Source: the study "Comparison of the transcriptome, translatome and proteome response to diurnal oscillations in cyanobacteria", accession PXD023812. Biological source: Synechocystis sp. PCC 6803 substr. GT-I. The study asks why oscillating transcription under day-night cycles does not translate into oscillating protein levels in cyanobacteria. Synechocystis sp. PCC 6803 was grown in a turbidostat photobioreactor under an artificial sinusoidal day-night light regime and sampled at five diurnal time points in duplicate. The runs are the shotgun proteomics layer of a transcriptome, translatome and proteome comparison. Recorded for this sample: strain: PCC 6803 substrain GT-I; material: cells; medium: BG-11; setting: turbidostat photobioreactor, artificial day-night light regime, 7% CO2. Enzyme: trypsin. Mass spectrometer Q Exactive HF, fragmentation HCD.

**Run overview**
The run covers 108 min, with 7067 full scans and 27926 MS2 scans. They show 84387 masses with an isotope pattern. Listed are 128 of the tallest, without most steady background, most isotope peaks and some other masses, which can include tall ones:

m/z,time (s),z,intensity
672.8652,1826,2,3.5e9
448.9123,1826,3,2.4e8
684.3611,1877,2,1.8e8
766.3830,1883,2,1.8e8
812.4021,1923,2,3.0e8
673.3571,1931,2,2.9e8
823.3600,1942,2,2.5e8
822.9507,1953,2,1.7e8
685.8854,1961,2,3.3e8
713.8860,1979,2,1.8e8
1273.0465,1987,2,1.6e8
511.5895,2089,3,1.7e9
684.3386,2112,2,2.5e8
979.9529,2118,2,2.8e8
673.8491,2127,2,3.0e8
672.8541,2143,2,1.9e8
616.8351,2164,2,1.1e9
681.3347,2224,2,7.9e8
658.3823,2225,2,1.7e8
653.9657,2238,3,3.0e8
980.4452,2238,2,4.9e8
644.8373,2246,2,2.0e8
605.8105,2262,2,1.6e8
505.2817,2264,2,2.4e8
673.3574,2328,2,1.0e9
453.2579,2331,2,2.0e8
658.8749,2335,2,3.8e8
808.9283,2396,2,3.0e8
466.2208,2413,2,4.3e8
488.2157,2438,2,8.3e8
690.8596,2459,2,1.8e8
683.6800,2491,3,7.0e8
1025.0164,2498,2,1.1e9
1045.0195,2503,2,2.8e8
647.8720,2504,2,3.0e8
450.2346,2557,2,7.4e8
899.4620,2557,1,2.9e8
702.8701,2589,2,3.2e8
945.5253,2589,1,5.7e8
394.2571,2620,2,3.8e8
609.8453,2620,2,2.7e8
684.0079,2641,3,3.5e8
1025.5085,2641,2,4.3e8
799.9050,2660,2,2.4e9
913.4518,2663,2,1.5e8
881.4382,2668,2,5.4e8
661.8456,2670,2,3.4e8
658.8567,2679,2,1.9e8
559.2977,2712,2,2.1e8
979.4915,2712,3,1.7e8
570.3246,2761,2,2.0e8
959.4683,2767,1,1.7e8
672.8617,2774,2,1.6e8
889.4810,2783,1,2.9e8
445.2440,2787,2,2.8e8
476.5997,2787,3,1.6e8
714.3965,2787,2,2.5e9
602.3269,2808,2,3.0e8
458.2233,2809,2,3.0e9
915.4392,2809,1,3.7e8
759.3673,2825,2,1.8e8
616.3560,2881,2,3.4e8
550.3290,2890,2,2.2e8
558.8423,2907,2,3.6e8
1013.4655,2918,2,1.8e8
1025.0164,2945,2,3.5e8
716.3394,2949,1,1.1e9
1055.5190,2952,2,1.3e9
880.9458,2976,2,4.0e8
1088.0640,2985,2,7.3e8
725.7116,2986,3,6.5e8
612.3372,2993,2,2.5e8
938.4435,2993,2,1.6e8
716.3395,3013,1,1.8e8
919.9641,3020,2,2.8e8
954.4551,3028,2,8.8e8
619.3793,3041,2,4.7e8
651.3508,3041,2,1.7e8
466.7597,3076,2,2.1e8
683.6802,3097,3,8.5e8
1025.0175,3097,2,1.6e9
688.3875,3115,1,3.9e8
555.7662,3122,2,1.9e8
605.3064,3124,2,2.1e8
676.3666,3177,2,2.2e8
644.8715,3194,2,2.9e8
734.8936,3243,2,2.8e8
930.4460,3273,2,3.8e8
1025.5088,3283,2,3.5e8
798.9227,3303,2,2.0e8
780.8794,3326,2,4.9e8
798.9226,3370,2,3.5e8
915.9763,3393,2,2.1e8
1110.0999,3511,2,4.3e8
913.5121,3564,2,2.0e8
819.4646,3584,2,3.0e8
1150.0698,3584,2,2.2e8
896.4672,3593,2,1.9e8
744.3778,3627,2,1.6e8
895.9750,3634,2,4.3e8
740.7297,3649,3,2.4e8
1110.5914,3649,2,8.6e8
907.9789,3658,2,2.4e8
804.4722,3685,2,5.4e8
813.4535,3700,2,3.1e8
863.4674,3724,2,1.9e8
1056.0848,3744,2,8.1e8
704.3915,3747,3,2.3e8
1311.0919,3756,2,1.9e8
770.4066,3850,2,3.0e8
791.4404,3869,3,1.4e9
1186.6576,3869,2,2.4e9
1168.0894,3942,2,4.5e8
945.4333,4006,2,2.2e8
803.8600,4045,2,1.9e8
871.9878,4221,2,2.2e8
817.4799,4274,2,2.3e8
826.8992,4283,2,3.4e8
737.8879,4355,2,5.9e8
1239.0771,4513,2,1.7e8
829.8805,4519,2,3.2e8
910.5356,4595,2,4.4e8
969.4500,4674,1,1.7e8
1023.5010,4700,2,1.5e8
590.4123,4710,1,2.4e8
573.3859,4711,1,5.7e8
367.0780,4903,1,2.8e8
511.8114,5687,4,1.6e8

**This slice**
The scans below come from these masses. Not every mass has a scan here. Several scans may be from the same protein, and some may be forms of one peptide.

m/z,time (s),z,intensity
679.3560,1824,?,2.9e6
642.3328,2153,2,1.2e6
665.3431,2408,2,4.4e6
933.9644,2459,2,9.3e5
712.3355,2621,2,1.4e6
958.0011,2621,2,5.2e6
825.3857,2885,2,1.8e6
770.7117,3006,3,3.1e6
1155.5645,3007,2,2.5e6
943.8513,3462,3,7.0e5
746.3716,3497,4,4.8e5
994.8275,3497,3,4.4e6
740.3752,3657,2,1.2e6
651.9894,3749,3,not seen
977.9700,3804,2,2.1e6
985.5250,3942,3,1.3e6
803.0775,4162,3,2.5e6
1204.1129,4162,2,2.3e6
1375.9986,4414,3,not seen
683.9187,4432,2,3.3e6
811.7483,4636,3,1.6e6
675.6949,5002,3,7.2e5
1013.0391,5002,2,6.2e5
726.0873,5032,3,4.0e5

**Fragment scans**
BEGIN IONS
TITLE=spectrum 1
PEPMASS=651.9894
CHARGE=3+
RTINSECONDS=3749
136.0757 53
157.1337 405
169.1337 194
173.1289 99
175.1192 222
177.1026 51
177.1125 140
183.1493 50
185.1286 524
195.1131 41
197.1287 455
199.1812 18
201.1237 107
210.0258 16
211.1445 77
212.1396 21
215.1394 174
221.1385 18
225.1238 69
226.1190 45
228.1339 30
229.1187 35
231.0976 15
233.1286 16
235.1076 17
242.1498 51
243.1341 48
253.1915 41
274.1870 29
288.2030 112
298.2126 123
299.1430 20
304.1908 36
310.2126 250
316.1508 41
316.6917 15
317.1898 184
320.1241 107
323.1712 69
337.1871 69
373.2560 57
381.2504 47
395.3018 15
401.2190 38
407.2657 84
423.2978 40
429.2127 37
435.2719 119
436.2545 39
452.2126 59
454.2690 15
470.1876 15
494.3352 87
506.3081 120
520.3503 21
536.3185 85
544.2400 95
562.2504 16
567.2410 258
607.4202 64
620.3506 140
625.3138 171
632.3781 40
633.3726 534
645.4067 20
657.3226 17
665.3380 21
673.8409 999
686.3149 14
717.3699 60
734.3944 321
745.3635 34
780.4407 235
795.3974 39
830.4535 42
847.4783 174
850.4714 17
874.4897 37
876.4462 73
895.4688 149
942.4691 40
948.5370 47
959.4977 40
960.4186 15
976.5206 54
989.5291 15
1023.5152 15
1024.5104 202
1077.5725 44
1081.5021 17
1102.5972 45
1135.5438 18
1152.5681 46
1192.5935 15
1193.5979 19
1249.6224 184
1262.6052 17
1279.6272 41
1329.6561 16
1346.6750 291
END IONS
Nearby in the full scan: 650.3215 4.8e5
Proposed peptide: ELGFDLSDTELNNAFIR 99%
Protein: 2-isopropylmalate synthase (leuA, P48576)
Ions assigned: 175.1192 [y1] | 215.1394 [a2] | 225.1238 [b2-H2O] | 243.1341 [b2] | 288.2030 [y2] | 316.1508 [internal DLS] | 320.1241 [internal GFD] | 429.2127 [b4-H2O] | 435.2719 [y3] | 506.3081 [y4] | 544.2400 [b5-H2O] | 562.2504 [b5] | 620.3506 [y5] | 657.3226 [b6-H2O] | 717.3699 [y6-NH3] | 734.3944 [y6] | 745.3635 [y13-H2O(2+)] | 830.4535 [y7-NH3] | 847.4783 [y7] | 959.4977 [y8-NH3] | 976.5206 [y8] | 1077.5725 [y9] | 1192.5935 [y10] | 1193.5979 [y10 13C] | 1262.6052 [y11-NH3] | 1279.6272 [y11]
Further peaks fit a co-eluting peptide: AIIPVLPPQEDFPYVVR/3 at m/z 651.70, with 185.1286 [b2] | 274.1870 [y2] | 298.2126 [b3] | 373.2560 [y3] | 494.3352 [b5] | 536.3185 [y4] | 607.4202 [b6] | 633.3726 [y5] | 780.4407 [y6] | 895.4688 [y7] | 1024.5104 [y8] | 1152.5681 [y9] | 1249.6224 [y10] | 1346.6750 [y11]

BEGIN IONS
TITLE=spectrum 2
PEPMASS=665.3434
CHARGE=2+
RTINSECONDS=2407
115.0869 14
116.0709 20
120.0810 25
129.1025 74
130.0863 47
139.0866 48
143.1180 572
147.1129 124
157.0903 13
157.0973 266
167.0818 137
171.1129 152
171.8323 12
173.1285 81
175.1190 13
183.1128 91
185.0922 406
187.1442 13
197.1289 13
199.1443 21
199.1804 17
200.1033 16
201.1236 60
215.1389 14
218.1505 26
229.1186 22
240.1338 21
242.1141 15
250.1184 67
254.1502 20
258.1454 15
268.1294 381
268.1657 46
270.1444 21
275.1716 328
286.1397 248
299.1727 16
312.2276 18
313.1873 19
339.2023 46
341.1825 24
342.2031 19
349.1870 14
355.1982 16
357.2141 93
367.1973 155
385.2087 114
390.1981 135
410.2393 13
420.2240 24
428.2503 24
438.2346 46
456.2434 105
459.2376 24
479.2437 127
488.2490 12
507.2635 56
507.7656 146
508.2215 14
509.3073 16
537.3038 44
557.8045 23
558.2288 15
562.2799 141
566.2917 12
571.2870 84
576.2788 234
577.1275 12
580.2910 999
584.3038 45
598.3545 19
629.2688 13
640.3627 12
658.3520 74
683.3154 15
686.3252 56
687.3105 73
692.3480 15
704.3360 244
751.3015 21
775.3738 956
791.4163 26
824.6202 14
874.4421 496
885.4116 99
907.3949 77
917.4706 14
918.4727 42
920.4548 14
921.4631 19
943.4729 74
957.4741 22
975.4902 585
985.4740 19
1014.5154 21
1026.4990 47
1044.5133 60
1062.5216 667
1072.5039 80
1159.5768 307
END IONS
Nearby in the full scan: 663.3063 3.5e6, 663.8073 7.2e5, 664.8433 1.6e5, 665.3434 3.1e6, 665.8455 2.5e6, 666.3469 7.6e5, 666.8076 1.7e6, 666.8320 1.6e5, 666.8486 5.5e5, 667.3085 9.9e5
Proposed peptide: GLPSTVAQWDGAK 99%
Protein: L-threonylcarbamoyladenylate synthase (sll1866, P74144)
Ions assigned: 129.1025 [y1-H2O] | 130.0863 [y1-NH3] | 143.1180 [a2] | 147.1129 [y1] | 157.0973 [internal PS-CO] | 167.0818 [internal PS-H2O] | 171.1129 [b2] | 185.0922 [internal PS] | 200.1033 [internal AQ] | 201.1236 [y2-NH3] | 218.1505 [y2] | 258.1454 [y3-NH3] | 268.1294 [internal PST-H2O] | 268.1657 [b3] | 275.1716 [y3] | 286.1397 [internal PST] | 299.1727 [internal VAQ] | 355.1982 [b4] | 385.2087 [internal PSTV] | 390.1981 [y4] | 428.2503 [a5] | 438.2346 [b5-H2O] | 456.2434 [b5] | 479.2437 [y9-H2O(2+)] | 488.2490 [y9(2+)] | 537.3038 [b6-H2O] | 571.2870 [y11-H2O(2+)] | 576.2788 [y5] | 580.2910 [y11(2+)] | 584.3038 [internal PSTVAQ] | 686.3252 [y6-H2O] | 687.3105 [y6-NH3] | 704.3360 [y6] | 775.3738 [y7] | 874.4421 [y8] | 957.4741 [y9-H2O] | 975.4902 [y9] | 1044.5133 [y10-H2O] | 1062.5216 [y10] | 1159.5768 [y11]

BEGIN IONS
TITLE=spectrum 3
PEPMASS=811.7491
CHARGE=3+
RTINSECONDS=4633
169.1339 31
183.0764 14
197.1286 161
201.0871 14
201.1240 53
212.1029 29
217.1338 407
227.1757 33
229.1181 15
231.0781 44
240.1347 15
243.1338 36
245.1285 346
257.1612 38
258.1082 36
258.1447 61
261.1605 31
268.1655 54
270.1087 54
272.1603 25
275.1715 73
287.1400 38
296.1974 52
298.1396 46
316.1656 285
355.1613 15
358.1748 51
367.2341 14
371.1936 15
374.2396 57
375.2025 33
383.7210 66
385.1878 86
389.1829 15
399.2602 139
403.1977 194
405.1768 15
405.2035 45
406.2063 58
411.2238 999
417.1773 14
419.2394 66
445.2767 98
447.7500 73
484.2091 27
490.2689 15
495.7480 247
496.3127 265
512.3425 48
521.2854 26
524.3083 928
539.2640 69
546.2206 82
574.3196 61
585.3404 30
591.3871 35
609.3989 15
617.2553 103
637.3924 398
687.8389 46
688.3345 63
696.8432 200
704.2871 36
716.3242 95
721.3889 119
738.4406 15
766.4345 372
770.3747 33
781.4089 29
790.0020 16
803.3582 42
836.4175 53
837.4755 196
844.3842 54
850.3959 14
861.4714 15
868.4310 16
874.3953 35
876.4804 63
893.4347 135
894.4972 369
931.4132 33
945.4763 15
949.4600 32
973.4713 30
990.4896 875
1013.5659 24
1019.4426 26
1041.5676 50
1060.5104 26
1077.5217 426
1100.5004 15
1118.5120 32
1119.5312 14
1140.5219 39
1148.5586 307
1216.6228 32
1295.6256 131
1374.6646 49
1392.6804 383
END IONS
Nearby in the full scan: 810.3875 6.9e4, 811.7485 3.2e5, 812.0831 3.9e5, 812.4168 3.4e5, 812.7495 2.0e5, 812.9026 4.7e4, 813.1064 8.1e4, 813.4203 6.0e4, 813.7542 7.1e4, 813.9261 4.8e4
Proposed peptide: (+26)-LGVDIIEAGFPFASPGDFEAVQK 90%
Protein: 2-isopropylmalate synthase (leuA, P48576)
Ions assigned: 169.1339 [a2] | 183.0764 [internal EA-H2O] | 197.1286 [b2] | 201.0871 [internal EA] | 201.1240 [internal DI-CO] | 217.1338 [internal FP-CO] | 227.1757 [internal II] | 229.1181 [internal DI] | 243.1338 [internal IE] | 245.1285 [internal FP] | 257.1612 [y2-H2O] | 258.1082 [internal EAG] | 258.1447 [y2-NH3] | 270.1087 [internal PGD] | 275.1715 [y2] | 296.1974 [b3] | 316.1656 [internal PFA] | 371.1936 [internal IEAG] | 374.2396 [y3] | 403.1977 [internal PFAS] | 405.1768 [internal EAGF] | 411.2238 [b4] | 417.1773 [internal PGDF] | 445.2767 [y4] | 495.7480 [y9(2+)] | 496.3127 [a5] | 524.3083 [b5] | 539.2640 [y10(2+)] | 546.2206 [internal PGDFE] | 574.3196 [y5] | 609.3989 [a6] | 617.2553 [internal PGDFEA] | 637.3924 [b6] | 687.8389 [y13-H2O(2+)] | 688.3345 [y13-NH3(2+)] | 696.8432 [y13(2+)] | 721.3889 [y6] | 738.4406 [a7] | 766.4345 [b7] | 770.3747 [y14(2+)] | 836.4175 [y7] | 837.4755 [b8] | 876.4804 [b9-H2O] | 893.4347 [y8] | 894.4972 [b9] | 973.4713 [y9-NH3] | 990.4896 [y9] | 1013.5659 [a10] | 1041.5676 [b10] | 1077.5217 [y10] | 1148.5586 [y11] | 1295.6256 [y12] | 1374.6646 [y13-H2O] | 1392.6804 [y13]

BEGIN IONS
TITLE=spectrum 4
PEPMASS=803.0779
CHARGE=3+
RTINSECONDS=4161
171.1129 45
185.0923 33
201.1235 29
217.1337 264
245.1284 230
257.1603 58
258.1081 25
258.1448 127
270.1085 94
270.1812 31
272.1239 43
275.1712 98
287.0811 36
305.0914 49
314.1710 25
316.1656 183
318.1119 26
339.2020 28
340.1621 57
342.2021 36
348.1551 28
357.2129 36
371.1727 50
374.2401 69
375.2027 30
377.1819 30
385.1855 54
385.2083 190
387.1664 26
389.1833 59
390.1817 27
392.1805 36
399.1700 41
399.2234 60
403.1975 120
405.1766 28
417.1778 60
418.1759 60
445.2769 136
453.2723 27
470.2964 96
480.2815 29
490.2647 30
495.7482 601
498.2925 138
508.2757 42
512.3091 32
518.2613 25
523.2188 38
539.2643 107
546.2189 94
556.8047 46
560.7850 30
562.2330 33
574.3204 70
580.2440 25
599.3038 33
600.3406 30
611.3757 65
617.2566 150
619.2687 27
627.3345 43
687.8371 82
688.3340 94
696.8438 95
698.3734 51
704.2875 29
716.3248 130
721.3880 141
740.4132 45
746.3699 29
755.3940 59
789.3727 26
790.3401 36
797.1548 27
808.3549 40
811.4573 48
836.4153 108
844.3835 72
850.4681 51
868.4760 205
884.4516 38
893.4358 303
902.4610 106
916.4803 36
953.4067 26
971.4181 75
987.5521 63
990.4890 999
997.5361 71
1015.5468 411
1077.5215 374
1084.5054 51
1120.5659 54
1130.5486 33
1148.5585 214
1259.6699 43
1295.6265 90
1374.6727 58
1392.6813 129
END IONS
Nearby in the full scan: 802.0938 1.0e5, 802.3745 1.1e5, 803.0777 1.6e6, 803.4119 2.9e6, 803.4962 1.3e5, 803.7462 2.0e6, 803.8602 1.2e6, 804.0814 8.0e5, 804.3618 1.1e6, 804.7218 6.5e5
Relative to scan 3, this peptide measures about 26.01 Da lighter. Shared peaks include that scan's y9, y9(2+), y10, y10(2+), y11, y12, y13 and y13(2+). Shifted by that mass: that scan's b2 to 171.1129, b3 to 270.1812, b4 to 385.2083, b5 to 498.2925, b6 to 611.3757.
Proposed peptide: LGVDIIEAGFPFASPGDFEAVQK 99%
Protein: 2-isopropylmalate synthase (leuA, P48576)
Ions assigned: 171.1129 [b2] | 185.0923 [internal SP] | 217.1337 [internal FP-CO] | 245.1284 [internal FP] | 257.1603 [y2-H2O] | 258.1081 [internal EAG] | 258.1448 [y2-NH3] | 270.1085 [internal PGD] | 270.1812 [b3] | 272.1239 [internal GVD] | 275.1712 [y2] | 314.1710 [internal IEA] | 316.1656 [internal PFA] | 342.2021 [internal DII] | 348.1551 [internal FEA] | 357.2129 [y3-NH3] | 374.2401 [y3] | 385.2083 [b4] | 403.1975 [internal PFAS] | 405.1766 [internal EAGF] | 445.2769 [y4] | 470.2964 [a5] | 480.2815 [b5-H2O] | 495.7482 [y9(2+)] | 498.2925 [b5] | 539.2643 [y10(2+)] | 546.2189 [internal PGDFE] | 574.3204 [y5] | 611.3757 [b6] | 617.2566 [internal PGDFEA] | 687.8371 [y13-H2O(2+)] | 688.3340 [y13-NH3(2+)] | 696.8438 [y13(2+)] | 721.3880 [y6] | 740.4132 [b7] | 811.4573 [b8] | 836.4153 [y7] | 850.4681 [b9-H2O] | 868.4760 [b9] | 893.4358 [y8] | 987.5521 [a10] | 990.4890 [y9] | 997.5361 [b10-H2O] | 1015.5468 [b10] | 1077.5215 [y10] | 1130.5486 [y11-H2O] | 1148.5585 [y11] | 1259.6699 [b12] | 1295.6265 [y12] | 1374.6727 [y13-H2O] | 1392.6813 [y13]
Further peaks fit a co-eluting peptide: EMGVYLDYIC(cam)SGLS/2 at m/z 803.86, with 318.1119 [b3] | 417.1778 [b4] | 523.2188 [y5] | 580.2440 [b5] | 808.3549 [b7] | 971.4181 [b8] | 1084.5054 [b9]

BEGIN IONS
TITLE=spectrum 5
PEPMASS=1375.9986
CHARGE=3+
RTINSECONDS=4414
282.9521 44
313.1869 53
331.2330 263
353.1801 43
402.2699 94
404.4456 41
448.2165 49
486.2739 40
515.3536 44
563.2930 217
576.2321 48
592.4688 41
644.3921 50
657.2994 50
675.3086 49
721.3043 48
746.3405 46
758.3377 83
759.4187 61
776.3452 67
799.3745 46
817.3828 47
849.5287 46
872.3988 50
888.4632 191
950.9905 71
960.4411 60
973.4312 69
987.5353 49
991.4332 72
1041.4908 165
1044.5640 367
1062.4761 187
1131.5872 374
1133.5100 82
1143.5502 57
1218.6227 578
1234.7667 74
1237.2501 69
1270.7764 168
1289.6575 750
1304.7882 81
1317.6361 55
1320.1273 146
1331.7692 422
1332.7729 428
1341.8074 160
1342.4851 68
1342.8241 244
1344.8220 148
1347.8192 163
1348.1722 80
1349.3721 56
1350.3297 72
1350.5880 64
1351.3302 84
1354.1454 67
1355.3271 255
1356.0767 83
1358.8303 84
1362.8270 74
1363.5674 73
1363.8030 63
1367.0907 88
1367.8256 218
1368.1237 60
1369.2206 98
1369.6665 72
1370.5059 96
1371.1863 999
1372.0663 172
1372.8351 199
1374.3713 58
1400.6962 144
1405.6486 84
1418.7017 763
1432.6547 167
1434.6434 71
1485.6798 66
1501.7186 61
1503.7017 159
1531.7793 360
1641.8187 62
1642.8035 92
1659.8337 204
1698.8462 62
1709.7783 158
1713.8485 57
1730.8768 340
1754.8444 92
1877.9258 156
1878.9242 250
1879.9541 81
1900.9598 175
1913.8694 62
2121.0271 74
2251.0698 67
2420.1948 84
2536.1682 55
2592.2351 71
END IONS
Proposed peptide: VLDM(ox)EATSQAAGELAGFGIENQFAQLEASSGVEDELAALK 99%
Protein: Membrane-associated protein Vipp1 (vipp1, Q55707)
Ions assigned: 313.1869 [internal AQL] | 331.2330 [y3] | 402.2699 [y4] | 515.3536 [y5] | 644.3921 [y6] | 657.2994 [b6-H2O] | 675.3086 [b6] | 758.3377 [b7-H2O] | 759.4187 [y7] | 776.3452 [b7] | 888.4632 [y8] | 973.4312 [b9-H2O] | 987.5353 [y9] | 991.4332 [b9] | 1044.5640 [y10] | 1062.4761 [b10] | 1131.5872 [y11] | 1133.5100 [b11] | 1218.6227 [y12] | 1289.6575 [y13] | 1400.6962 [y14-H2O] | 1418.7017 [y14] | 1432.6547 [b14] | 1485.6798 [b15-H2O] | 1503.7017 [b15] | 1531.7793 [y15] | 1641.8187 [y16-H2O] | 1642.8035 [y16-NH3] | 1659.8337 [y16] | 1713.8485 [y17-NH3] | 1730.8768 [y17]

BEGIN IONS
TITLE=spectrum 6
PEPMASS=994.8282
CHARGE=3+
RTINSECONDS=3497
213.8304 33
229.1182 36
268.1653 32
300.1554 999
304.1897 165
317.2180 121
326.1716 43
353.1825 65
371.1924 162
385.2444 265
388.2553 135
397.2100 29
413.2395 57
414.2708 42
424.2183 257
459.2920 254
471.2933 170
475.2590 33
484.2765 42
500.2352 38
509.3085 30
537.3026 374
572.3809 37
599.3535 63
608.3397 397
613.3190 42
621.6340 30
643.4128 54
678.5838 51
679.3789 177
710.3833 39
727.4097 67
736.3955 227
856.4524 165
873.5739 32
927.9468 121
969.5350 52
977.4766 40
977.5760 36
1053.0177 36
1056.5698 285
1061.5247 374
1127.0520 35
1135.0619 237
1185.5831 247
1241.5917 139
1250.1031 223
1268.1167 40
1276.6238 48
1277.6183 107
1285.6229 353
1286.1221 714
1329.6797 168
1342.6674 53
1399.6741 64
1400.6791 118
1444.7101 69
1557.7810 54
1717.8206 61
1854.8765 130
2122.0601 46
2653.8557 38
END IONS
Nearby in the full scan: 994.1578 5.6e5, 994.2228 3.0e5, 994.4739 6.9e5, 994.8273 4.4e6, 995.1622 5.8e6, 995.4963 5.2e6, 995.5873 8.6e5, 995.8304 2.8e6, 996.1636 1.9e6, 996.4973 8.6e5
Proposed peptide: LADIAETFPAVHC(cam)LDC(cam)LSLEQQGPIGK 99%
Protein: L-threonylcarbamoyladenylate synthase (sll1866, P74144)
Ions assigned: 229.1182 [internal DI] | 268.1653 [internal PAV] | 300.1554 [b3] | 317.2180 [y3] | 353.1825 [internal LEQ-H2O] | 371.1924 [internal LEQ] | 385.2444 [a4] | 413.2395 [b4] | 414.2708 [y4] | 471.2933 [y5] | 484.2765 [b5] | 599.3535 [y6] | 613.3190 [b6] | 710.3833 [y7-NH3] | 727.4097 [y7] | 856.4524 [y8] | 927.9468 [y16(2+)] | 969.5350 [y9] | 977.4766 [y17(2+)] | 1053.0177 [y19-NH3(2+)] | 1056.5698 [y10] | 1061.5247 [y19(2+)] | 1135.0619 [y20(2+)] | 1185.5831 [y21(2+)] | 1241.5917 [y22-NH3(2+)] | 1250.1031 [y22(2+)] | 1276.6238 [y23-H2O(2+)] | 1285.6229 [y23(2+)] | 1286.1221 [y23(2+) 13C] | 1329.6797 [y12] | 1399.6741 [y25(2+)] | 1444.7101 [y13] | 1557.7810 [y14] | 1717.8206 [y15] | 1854.8765 [y16] | 2122.0601 [y19]

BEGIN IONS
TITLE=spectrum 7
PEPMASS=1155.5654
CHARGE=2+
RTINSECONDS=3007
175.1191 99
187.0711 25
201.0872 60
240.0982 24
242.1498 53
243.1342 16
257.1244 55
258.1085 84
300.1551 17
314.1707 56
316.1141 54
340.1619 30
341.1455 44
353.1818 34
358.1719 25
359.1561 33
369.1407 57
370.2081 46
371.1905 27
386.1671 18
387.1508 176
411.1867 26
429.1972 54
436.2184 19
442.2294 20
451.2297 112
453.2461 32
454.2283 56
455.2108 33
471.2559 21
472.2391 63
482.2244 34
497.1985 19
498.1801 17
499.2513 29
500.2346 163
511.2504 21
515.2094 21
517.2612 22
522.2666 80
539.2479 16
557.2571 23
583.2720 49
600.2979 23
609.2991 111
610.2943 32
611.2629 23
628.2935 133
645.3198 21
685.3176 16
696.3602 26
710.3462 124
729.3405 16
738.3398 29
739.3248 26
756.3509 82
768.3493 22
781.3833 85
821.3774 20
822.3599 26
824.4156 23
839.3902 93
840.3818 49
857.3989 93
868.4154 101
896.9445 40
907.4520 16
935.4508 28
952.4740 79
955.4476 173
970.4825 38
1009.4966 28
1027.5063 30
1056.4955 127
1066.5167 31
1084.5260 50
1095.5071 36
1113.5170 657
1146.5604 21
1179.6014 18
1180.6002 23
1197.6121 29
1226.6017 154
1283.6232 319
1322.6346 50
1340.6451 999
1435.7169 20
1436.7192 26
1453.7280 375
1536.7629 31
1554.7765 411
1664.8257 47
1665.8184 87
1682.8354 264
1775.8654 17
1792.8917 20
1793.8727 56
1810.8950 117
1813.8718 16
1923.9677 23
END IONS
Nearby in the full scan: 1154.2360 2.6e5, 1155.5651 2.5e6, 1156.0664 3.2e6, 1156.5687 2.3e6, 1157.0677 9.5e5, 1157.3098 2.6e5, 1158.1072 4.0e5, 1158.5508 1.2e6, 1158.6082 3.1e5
Proposed peptide: AN(deam)AELQQTLGGLGTSSATSAFER 98%
Protein: Membrane-associated protein Vipp1 (vipp1, Q55707)
Ions assigned: 175.1191 [y1] | 187.0711 [b2] | 201.0872 [internal AE] | 240.0982 [b3-H2O] | 242.1498 [internal LQ] | 243.1342 [internal EL] | 257.1244 [internal QQ] | 258.1085 [b3] | 314.1707 [internal AEL] | 316.1141 [internal N(deam)AE] | 340.1619 [internal QQT-H2O] | 353.1818 [internal ELQ-H2O] | 358.1719 [internal QQT] | 359.1561 [a4] | 369.1407 [b4-H2O] | 370.2081 [internal LQQ] | 371.1905 [internal ELQ] | 387.1508 [b4] | 429.1972 [internal N(deam)AEL] | 442.2294 [internal AELQ] | 451.2297 [y3] | 471.2559 [internal LQQT] | 472.2391 [a5] | 482.2244 [b5-H2O] | 499.2513 [internal ELQQ] | 500.2346 [b5] | 522.2666 [y4] | 557.2571 [y11(2+)] | 600.2979 [a6] | 609.2991 [y5] | 611.2629 [b6-NH3] | 628.2935 [b6] | 710.3462 [y6] | 738.3398 [b7-H2O] | 739.3248 [b7-NH3] | 756.3509 [b7] | 781.3833 [y7] | 839.3902 [b8-H2O] | 857.3989 [b8] | 868.4154 [y8] | 896.9445 [y18-H2O(2+)] | 952.4740 [b9-H2O] | 955.4476 [y9] | 970.4825 [b9] | 1009.4966 [b10-H2O] | 1027.5063 [b10] | 1056.4955 [y10] | 1066.5167 [b11-H2O] | 1084.5260 [b11] | 1095.5071 [y11-H2O] | 1113.5170 [y11] | 1146.5604 [precursor-H2O(2+)] | 1179.6014 [b12-H2O] | 1180.6002 [b12-H2O 13C] | 1197.6121 [b12] | 1226.6017 [y12] | 1283.6232 [y13] | 1322.6346 [y14-H2O] | 1340.6451 [y14] | 1435.7169 [y15-H2O] | 1436.7192 [y15-H2O 13C] | 1453.7280 [y15] | 1536.7629 [y16-H2O] | 1554.7765 [y16] | 1664.8257 [y17-H2O] | 1665.8184 [y17-NH3] | 1682.8354 [y17] | 1792.8917 [y18-H2O] | 1793.8727 [y18-NH3] | 1810.8950 [y18] | 1923.9677 [y19]

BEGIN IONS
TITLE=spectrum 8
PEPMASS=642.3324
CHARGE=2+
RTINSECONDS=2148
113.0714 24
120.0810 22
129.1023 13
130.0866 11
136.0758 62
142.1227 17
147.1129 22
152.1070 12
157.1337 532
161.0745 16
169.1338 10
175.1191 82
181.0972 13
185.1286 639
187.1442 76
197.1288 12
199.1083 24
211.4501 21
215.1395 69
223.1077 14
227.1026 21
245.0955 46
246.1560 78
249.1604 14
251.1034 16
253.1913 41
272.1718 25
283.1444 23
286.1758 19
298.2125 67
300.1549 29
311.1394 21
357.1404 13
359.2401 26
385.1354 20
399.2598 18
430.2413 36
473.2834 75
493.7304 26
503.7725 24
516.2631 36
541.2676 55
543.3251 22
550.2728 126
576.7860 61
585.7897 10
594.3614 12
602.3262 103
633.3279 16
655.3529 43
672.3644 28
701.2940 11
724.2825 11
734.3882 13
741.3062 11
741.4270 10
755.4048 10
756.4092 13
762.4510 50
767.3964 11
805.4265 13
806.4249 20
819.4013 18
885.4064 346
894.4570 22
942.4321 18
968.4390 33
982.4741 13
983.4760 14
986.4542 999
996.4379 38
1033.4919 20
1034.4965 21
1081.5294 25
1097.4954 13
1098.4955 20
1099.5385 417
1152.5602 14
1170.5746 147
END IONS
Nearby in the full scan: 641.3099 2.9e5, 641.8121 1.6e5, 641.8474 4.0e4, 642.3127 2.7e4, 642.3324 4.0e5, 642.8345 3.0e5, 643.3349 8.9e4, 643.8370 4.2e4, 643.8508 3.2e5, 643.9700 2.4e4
Proposed peptide: LALTN(-nh3)GEENLAR 70%
Protein: Membrane-associated protein Vipp1 (vipp1, Q55707), if the peptide is right
Ions assigned: 157.1337 [a2] | 175.1191 [y1] | 185.1286 [b2] | 187.1442 [internal LT-CO] | 197.1288 [internal LT-H2O] | 215.1395 [internal LT] | 246.1560 [y2] | 286.1758 [internal ALT] | 298.2125 [b3] | 359.2401 [y3] | 385.1354 [internal TN(-nh3)GE] | 399.2598 [b4] | 473.2834 [y4] | 493.7304 [y9(2+)] | 541.2676 [y10-H2O(2+)] | 550.2728 [y10(2+)] | 576.7860 [y11-H2O(2+)] | 585.7897 [y11(2+)] | 602.3262 [y5] | 633.3279 [precursor-H2O(2+)] | 885.4064 [y8] | 968.4390 [y9-H2O] | 986.4542 [y9] | 1081.5294 [y10-H2O] | 1099.5385 [y10] | 1152.5602 [y11-H2O] | 1170.5746 [y11]

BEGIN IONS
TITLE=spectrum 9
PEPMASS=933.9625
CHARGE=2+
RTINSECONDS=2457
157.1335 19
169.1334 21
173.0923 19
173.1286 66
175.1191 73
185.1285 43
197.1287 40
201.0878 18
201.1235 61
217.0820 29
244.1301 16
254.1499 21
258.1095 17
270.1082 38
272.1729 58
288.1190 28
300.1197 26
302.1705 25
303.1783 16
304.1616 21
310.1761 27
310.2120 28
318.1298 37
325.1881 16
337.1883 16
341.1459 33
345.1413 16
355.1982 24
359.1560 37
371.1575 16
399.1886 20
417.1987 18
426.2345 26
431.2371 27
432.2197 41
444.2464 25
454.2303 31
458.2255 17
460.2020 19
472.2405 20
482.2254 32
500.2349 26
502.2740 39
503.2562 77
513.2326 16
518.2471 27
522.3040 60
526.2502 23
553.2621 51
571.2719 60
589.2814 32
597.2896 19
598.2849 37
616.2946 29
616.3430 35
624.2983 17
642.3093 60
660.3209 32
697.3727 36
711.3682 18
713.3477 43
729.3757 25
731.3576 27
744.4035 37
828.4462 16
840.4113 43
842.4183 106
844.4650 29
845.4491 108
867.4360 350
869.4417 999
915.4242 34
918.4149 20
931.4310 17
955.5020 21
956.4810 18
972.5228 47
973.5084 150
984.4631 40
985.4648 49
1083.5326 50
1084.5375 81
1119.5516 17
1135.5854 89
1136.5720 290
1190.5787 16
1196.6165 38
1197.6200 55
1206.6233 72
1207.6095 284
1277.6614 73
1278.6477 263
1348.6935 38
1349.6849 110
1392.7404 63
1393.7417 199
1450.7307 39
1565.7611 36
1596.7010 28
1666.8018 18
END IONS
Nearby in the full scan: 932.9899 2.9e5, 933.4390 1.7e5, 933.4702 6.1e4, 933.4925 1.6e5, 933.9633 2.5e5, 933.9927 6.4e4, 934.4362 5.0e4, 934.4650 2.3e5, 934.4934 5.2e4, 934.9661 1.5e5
Proposed peptide: SLTDTAAAYQTQLAQ(deam)QR 50%; else SLTDTAAAYQTQLAQQ(deam)R 45%
The doubt is over which residue is modified.
Protein: Membrane-associated protein Vipp1 (vipp1, Q55707)
Ions assigned, taking the likeliest candidate: 173.1286 [a2] | 175.1191 [y1] | 201.1235 [b2] | 244.1301 [internal TAA] | 270.1082 [internal DTA-H2O] | 288.1190 [internal DTA] | 300.1197 [internal TDT-H2O] | 302.1705 [b3] | 303.1783 [y2] | 318.1298 [internal TDT] | 359.1560 [internal DTAA] | 399.1886 [b4-H2O] | 417.1987 [b4] | 432.2197 [y3] | 500.2349 [b5-H2O] | 503.2562 [y4] | 518.2471 [b5] | 571.2719 [b6-H2O] | 589.2814 [b6] | 616.3430 [y5] | 642.3093 [b7-H2O] | 660.3209 [b7] | 713.3477 [b8-H2O] | 731.3576 [b8] | 744.4035 [y6] | 845.4491 [y7] | 955.5020 [y8-H2O] | 956.4810 [y8-NH3] | 973.5084 [y8] | 1119.5516 [y9-NH3] | 1136.5720 [y9] | 1190.5787 [y10-NH3] | 1207.6095 [y10] | 1278.6477 [y11] | 1349.6849 [y12] | 1450.7307 [y13] | 1565.7611 [y14] | 1666.8018 [y15]

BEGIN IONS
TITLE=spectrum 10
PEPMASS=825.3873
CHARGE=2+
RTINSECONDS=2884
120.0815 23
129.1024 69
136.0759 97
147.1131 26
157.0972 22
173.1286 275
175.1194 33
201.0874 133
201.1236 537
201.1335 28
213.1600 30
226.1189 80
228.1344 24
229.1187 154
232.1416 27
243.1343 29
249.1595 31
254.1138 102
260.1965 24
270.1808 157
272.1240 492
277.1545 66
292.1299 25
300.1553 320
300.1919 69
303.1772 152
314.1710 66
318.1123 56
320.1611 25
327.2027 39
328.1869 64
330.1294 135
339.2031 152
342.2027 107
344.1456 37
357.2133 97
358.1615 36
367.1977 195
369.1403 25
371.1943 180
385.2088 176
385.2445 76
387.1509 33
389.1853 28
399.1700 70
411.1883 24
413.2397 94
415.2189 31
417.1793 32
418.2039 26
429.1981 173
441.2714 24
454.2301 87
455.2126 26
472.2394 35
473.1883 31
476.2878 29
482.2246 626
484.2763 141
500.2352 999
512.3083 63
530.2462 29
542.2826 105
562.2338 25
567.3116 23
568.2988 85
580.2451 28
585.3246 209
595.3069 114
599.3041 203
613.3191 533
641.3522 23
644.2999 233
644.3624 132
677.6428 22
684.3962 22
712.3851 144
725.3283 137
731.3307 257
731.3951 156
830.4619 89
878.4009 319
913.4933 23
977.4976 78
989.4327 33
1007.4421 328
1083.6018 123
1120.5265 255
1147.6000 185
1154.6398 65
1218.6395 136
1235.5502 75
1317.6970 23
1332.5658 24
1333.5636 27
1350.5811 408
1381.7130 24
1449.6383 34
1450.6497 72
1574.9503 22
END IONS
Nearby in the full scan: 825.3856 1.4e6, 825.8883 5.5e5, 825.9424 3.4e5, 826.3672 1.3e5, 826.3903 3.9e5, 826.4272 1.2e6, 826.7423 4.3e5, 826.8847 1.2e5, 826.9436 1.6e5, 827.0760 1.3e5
Proposed peptide: SLVN(deam)DIEFSPEDAGR 99%
Protein: 2-isopropylmalate synthase (leuA, P48576)
Ions assigned: 120.0815 [imm. F] | 173.1286 [a2] | 175.1194 [y1] | 201.1236 [b2] | 232.1416 [y2] | 300.1919 [b3] | 303.1772 [y3] | 328.1869 [internal LVN(deam)] | 330.1294 [internal VN(deam)D] | 344.1456 [internal N(deam)DI] | 358.1615 [internal DIE] | 415.2189 [b4] | 418.2039 [y4] | 473.1883 [internal N(deam)DIE] | 530.2462 [b5] | 644.2999 [y6] | 725.3283 [y13(2+)] | 731.3307 [y7] | 878.4009 [y8] | 1007.4421 [y9] | 1120.5265 [y10] | 1235.5502 [y11] | 1332.5658 [y12-H2O] | 1333.5636 [y12-NH3] | 1350.5811 [y12] | 1449.6383 [y13]

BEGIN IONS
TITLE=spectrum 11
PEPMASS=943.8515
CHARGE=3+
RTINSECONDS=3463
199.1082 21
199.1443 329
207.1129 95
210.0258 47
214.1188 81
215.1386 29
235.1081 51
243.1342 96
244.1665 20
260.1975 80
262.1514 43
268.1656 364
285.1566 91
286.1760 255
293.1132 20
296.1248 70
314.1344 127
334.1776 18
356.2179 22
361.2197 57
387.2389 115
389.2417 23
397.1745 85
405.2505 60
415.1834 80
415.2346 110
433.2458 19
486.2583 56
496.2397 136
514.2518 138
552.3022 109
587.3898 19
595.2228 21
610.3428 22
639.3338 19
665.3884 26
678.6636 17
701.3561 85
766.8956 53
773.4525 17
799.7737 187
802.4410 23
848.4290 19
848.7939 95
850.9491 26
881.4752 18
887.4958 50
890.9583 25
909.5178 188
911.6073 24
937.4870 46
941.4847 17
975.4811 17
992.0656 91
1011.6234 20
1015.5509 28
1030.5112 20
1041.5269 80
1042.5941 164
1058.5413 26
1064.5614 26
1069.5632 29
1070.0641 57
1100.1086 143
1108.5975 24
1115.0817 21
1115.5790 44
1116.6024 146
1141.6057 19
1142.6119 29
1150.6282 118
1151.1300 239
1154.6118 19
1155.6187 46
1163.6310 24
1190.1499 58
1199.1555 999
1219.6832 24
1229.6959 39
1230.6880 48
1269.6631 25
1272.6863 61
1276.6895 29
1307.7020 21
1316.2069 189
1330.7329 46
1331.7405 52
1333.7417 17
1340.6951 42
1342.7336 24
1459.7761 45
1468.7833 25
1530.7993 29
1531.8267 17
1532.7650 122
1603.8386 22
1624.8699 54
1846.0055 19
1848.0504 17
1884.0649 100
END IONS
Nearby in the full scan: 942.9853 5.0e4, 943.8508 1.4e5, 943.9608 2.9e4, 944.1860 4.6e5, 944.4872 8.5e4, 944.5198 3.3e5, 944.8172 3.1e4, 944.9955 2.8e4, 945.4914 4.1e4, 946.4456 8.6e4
Proposed peptide: VVSFPTDTVPALAVRPENSALIYELK 99%
Protein: L-threonylcarbamoyladenylate synthase (sll1866, P74144)
Ions assigned: 199.1082 [internal PT] | 199.1443 [b2] | 207.1129 [internal SF-CO] | 235.1081 [internal SF] | 260.1975 [y2] | 268.1656 [b3-H2O] | 286.1760 [b3] | 293.1132 [internal YE] | 296.1248 [internal PTD-H2O] | 314.1344 [internal PTD] | 334.1776 [internal VSF] | 389.2417 [y3] | 405.2505 [a4] | 415.1834 [internal PTDT] | 415.2346 [b4-H2O] | 433.2458 [b4] | 514.2518 [internal PTDTV] | 552.3022 [y4] | 665.3884 [y5] | 848.7939 [y23(3+)] | 881.4752 [b17-H2O(2+)] | 992.0656 [y18(2+)] | 1042.5941 [y19(2+)] | 1100.1086 [y20(2+)] | 1150.6282 [y21(2+)] | 1151.1300 [y21(2+) 13C] | 1190.1499 [y22-H2O(2+)] | 1199.1555 [y22(2+)] | 1272.6863 [y23(2+)] | 1276.6895 [y11] | 1307.7020 [y24-NH3(2+)] | 1316.2069 [y24(2+)] | 1884.0649 [y17]
Further peaks fit a co-eluting peptide: LEIAETLTQNADLIVSR/2 at m/z 943.52, with 243.1342 [b2] | 262.1514 [y2] | 356.2179 [b3] | 361.2197 [y3] | 587.3898 [y5] | 773.4525 [y7] | 887.4958 [y8] | 1015.5509 [y9] | 1116.6024 [y10] | 1330.7329 [y12] | 1459.7761 [y13]

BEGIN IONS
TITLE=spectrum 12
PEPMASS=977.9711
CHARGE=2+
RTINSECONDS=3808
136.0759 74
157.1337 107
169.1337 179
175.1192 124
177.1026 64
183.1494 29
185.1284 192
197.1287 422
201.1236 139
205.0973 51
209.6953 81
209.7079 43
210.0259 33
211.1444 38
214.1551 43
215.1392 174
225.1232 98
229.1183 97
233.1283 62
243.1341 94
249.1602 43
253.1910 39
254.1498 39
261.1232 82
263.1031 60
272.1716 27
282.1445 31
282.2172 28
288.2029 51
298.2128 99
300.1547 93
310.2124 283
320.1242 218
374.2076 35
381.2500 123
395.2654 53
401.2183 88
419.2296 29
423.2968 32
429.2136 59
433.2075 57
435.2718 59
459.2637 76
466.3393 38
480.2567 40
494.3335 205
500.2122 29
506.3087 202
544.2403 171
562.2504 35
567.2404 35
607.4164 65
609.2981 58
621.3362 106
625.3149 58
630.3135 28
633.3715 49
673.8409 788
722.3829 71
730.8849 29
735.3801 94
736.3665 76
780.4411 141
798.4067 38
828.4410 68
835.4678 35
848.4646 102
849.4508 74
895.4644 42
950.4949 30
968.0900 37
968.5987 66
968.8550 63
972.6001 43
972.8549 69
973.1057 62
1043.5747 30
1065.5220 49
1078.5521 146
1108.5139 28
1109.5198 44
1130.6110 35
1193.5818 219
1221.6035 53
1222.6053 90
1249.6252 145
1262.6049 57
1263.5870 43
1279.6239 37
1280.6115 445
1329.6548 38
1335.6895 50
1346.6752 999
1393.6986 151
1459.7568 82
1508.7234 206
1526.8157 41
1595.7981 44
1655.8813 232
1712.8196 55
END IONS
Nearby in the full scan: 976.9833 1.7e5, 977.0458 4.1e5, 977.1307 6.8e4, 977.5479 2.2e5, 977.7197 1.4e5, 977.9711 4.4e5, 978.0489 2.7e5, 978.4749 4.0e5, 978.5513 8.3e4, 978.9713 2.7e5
Against scan 1, this peptide measures about 0.98 Da heavier. The peaks in common include that scan's b2, b5, y1, y2, y3 and y4. Shifted by that mass: that scan's y5 to 621.3362, y6 to 735.3801, y7 to 848.4646, y9 to 1078.5521, y10 to 1193.5818.
Proposed peptide: ELGFDLSDTELNN(deam)AFIR 98%
Protein: 2-isopropylmalate synthase (leuA, P48576)
Ions assigned: 175.1192 [y1] | 215.1392 [a2] | 225.1232 [b2-H2O] | 243.1341 [b2] | 282.1445 [b3-H2O] | 288.2029 [y2] | 300.1547 [b3] | 320.1242 [internal GFD] | 429.2136 [b4-H2O] | 433.2075 [internal LGFD] | 435.2718 [y3] | 506.3087 [y4] | 544.2403 [b5-H2O] | 562.2504 [b5] | 621.3362 [y5] | 735.3801 [y6] | 848.4646 [y7] | 1078.5521 [y9] | 1193.5818 [y10] | 1262.6049 [y11-H2O] | 1263.5870 [y11-NH3] | 1280.6115 [y11] | 1393.6986 [y12] | 1508.7234 [y13] | 1712.8196 [y15]

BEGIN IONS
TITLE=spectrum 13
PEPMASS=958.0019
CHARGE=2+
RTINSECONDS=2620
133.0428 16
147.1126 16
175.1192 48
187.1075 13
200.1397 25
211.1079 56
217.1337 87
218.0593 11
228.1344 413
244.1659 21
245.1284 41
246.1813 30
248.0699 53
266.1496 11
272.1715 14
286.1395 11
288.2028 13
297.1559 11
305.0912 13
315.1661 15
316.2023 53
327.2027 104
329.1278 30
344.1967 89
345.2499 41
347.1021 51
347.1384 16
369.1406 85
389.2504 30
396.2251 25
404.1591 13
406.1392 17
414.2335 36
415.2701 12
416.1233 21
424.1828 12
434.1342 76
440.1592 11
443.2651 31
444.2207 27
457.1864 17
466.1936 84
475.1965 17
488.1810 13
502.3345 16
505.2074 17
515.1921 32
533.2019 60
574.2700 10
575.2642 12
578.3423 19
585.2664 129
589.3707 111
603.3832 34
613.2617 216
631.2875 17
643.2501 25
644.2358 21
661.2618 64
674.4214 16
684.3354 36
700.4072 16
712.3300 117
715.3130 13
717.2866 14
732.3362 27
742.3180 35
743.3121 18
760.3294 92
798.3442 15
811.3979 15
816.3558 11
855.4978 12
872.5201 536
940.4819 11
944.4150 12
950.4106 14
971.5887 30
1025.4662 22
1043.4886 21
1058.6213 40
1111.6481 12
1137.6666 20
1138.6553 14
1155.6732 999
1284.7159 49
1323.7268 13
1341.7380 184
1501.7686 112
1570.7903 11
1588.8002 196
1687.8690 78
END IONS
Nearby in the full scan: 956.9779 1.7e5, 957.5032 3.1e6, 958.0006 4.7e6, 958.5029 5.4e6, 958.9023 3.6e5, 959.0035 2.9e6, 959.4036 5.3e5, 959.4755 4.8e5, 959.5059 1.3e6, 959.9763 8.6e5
Proposed peptide: VQVSC(cam)GEPSVPTATLTIR 99%
Protein: 2-isopropylmalate synthase (leuA, P48576)
Ions assigned: 133.0428 [imm. C(cam)] | 175.1192 [y1] | 187.1075 [internal VS] | 200.1397 [a2] | 211.1079 [b2-NH3] | 218.0593 [internal C(cam)G] | 228.1344 [b2] | 248.0699 [internal SC(cam)] | 288.2028 [y2] | 297.1559 [internal QVS-H2O] | 305.0912 [internal SC(cam)G] | 315.1661 [internal QVS] | 327.2027 [b3] | 329.1278 [internal VSC(cam)-H2O] | 347.1021 [internal C(cam)GE] | 347.1384 [internal VSC(cam)] | 389.2504 [y3] | 396.2251 [b4-H2O] | 404.1591 [internal VSC(cam)G] | 414.2335 [b4] | 434.1342 [internal SC(cam)GE] | 475.1965 [internal QVSC(cam)] | 502.3345 [y4] | 574.2700 [b5] | 578.3423 [y11(2+)] | 603.3832 [y5] | 631.2875 [b6] | 674.4214 [y6] | 732.3362 [a7] | 742.3180 [b7-H2O] | 760.3294 [b7] | 855.4978 [y8-NH3] | 872.5201 [y8] | 944.4150 [b9] | 971.5887 [y9] | 1025.4662 [b10-H2O] | 1043.4886 [b10] | 1058.6213 [y10] | 1137.6666 [y11-H2O] | 1138.6553 [y11-NH3] | 1155.6732 [y11] | 1284.7159 [y12] | 1323.7268 [y13-H2O] | 1341.7380 [y13] | 1501.7686 [y14] | 1570.7903 [y15-H2O] | 1588.8002 [y15] | 1687.8690 [y16]

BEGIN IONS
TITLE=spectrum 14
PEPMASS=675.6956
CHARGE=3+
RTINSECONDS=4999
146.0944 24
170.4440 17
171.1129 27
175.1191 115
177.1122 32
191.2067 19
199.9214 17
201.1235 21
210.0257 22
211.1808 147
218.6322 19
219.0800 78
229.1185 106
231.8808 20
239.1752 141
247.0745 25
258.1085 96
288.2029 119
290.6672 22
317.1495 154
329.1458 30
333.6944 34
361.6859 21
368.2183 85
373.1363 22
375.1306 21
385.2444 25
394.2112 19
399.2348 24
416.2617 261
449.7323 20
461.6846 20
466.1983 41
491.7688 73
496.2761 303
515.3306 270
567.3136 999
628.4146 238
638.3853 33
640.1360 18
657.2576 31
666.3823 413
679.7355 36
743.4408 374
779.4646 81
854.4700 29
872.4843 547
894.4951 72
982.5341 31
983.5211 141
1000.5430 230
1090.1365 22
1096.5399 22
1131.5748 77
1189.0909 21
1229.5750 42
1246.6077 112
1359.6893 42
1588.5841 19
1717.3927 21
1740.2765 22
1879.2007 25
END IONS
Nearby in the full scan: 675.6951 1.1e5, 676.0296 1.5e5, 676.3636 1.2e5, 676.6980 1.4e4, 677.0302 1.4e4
Proposed peptide: (+26)-VLEQAVIDMQEDLVQLR 90%
Protein: Membrane-associated protein Vipp1 (vipp1, Q55707)
Ions assigned: 171.1129 [internal AV] | 175.1191 [y1] | 201.1235 [internal ID-CO] | 211.1808 [a2] | 219.0800 [internal DM-CO] | 229.1185 [internal ID] | 239.1752 [b2] | 247.0745 [internal DM] | 258.1085 [internal EQ] | 288.2029 [y2] | 329.1458 [internal EQA] | 368.2183 [b3] | 373.1363 [internal QED] | 375.1306 [internal DMQ] | 399.2348 [y3-NH3] | 416.2617 [y3] | 491.7688 [y8-H2O(2+)] | 496.2761 [b4] | 515.3306 [y4] | 567.3136 [b5] | 628.4146 [y5] | 638.3853 [a6] | 666.3823 [b6] | 743.4408 [y6] | 779.4646 [b7] | 854.4700 [y7-H2O] | 872.4843 [y7] | 894.4951 [b8] | 982.5341 [y8-H2O] | 983.5211 [y8-NH3] | 1000.5430 [y8] | 1131.5748 [y9] | 1229.5750 [y10-NH3] | 1246.6077 [y10] | 1359.6893 [y11]

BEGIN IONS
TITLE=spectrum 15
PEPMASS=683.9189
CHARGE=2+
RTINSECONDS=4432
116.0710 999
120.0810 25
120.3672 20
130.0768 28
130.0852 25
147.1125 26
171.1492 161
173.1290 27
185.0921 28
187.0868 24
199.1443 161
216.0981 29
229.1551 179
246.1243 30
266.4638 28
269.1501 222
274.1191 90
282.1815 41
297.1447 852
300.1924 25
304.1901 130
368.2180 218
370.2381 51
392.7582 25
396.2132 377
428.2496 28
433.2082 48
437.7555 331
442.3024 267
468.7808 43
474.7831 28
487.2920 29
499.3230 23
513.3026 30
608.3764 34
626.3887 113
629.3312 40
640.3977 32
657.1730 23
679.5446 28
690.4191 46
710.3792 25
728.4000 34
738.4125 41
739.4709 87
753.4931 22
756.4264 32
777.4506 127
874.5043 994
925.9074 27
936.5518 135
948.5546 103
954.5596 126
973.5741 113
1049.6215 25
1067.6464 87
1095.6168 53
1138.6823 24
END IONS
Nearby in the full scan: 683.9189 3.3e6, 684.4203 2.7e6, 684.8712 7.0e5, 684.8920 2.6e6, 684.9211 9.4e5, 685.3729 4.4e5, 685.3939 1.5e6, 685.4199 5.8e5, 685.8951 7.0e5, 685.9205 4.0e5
Proposed peptide: VVTVNLISQLALP 99%
Protein: Thylakoid membrane protein slr0575 (slr0575, Q55403)
Ions assigned: 116.0710 [y1] | 171.1492 [a2] | 199.1443 [b2] | 229.1551 [y2] | 282.1815 [b3-H2O] | 300.1924 [b3] | 428.2496 [internal TVNL] | 513.3026 [b5] | 608.3764 [b6-H2O] | 626.3887 [b6] | 739.4709 [b7] | 936.5518 [b9-H2O] | 954.5596 [b9] | 1067.6464 [b10] | 1138.6823 [b11]

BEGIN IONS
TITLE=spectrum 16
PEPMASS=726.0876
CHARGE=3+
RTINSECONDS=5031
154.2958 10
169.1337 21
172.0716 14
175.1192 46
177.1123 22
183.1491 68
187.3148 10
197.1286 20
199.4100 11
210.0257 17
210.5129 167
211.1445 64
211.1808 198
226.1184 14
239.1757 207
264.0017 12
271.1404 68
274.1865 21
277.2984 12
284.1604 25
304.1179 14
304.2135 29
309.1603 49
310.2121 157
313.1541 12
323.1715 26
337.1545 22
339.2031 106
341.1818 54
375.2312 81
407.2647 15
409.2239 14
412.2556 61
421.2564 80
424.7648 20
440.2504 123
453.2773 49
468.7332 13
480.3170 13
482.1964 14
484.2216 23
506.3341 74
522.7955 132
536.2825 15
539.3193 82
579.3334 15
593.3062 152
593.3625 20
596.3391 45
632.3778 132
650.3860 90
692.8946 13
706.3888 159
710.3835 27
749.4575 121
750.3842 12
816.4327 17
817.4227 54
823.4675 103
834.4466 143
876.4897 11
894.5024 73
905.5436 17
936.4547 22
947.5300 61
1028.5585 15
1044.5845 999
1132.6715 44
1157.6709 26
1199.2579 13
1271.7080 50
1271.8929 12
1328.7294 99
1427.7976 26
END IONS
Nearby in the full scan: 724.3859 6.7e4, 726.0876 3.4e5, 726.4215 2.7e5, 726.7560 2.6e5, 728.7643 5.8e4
Proposed peptide: unknown

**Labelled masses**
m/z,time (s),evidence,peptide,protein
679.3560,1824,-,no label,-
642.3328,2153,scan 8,LALTN(-nh3)GEENLAR (uncertain),"vipp1, if the peptide is right"
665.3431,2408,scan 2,GLPSTVAQWDGAK,L-threonylcarbamoyladenylate synthase (P74144)
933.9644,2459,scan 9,SLTDTAAAYQTQLAQ(deam)QR (site uncertain),vipp1
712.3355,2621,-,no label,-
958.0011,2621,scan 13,VQVSC(cam)GEPSVPTATLTIR,leuA
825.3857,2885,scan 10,SLVN(deam)DIEFSPEDAGR,leuA
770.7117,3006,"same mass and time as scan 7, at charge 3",AN(deam)AELQQTLGGLGTSSATSAFER,vipp1
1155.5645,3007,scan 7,AN(deam)AELQQTLGGLGTSSATSAFER,vipp1
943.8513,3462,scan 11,VVSFPTDTVPALAVRPENSALIYELK,L-threonylcarbamoyladenylate synthase (P74144)
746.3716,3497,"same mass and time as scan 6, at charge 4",LADIAETFPAVHC(cam)LDC(cam)LSLEQQGPIGK,L-threonylcarbamoyladenylate synthase (P74144)
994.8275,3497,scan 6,LADIAETFPAVHC(cam)LDC(cam)LSLEQQGPIGK,L-threonylcarbamoyladenylate synthase (P74144)
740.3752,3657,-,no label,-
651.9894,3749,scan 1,ELGFDLSDTELNNAFIR,leuA
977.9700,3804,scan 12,ELGFDLSDTELNN(deam)AFIR,leuA
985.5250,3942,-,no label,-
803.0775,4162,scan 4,LGVDIIEAGFPFASPGDFEAVQK,leuA
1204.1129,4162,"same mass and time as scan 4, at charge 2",LGVDIIEAGFPFASPGDFEAVQK,leuA
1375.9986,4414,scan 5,VLDM(ox)EATSQAAGELAGFGIENQFAQLEASSGVEDELAALK,vipp1
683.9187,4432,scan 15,VVTVNLISQLALP,slr0575
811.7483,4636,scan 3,(+26)-LGVDIIEAGFPFASPGDFEAVQK,leuA
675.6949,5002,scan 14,(+26)-VLEQAVIDMQEDLVQLR,vipp1
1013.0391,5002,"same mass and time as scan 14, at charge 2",(+26)-VLEQAVIDMQEDLVQLR,vipp1
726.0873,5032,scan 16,no label,-

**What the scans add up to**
- Scans 1, 3, 4, 10, 12 and 13: 4 peptides of 2-isopropylmalate synthase (leuA, P48576). These scans cover residues 41-63, 137-151, 360-376 and 412-429 of its 533 residues.
- Scans 2, 6 and 11: 3 peptides of L-threonylcarbamoyladenylate synthase (sll1866, P74144). These scans cover residues 18-43 and 145-184 of its 199 residues.
- Scans 5, 7, 9 and 14: 4 peptides of Membrane-associated protein Vipp1 (vipp1, Q55707). These scans cover residues 28-44, 96-112, 148-170 and 175-214 of its 267 residues. Scan 8 may belong here too.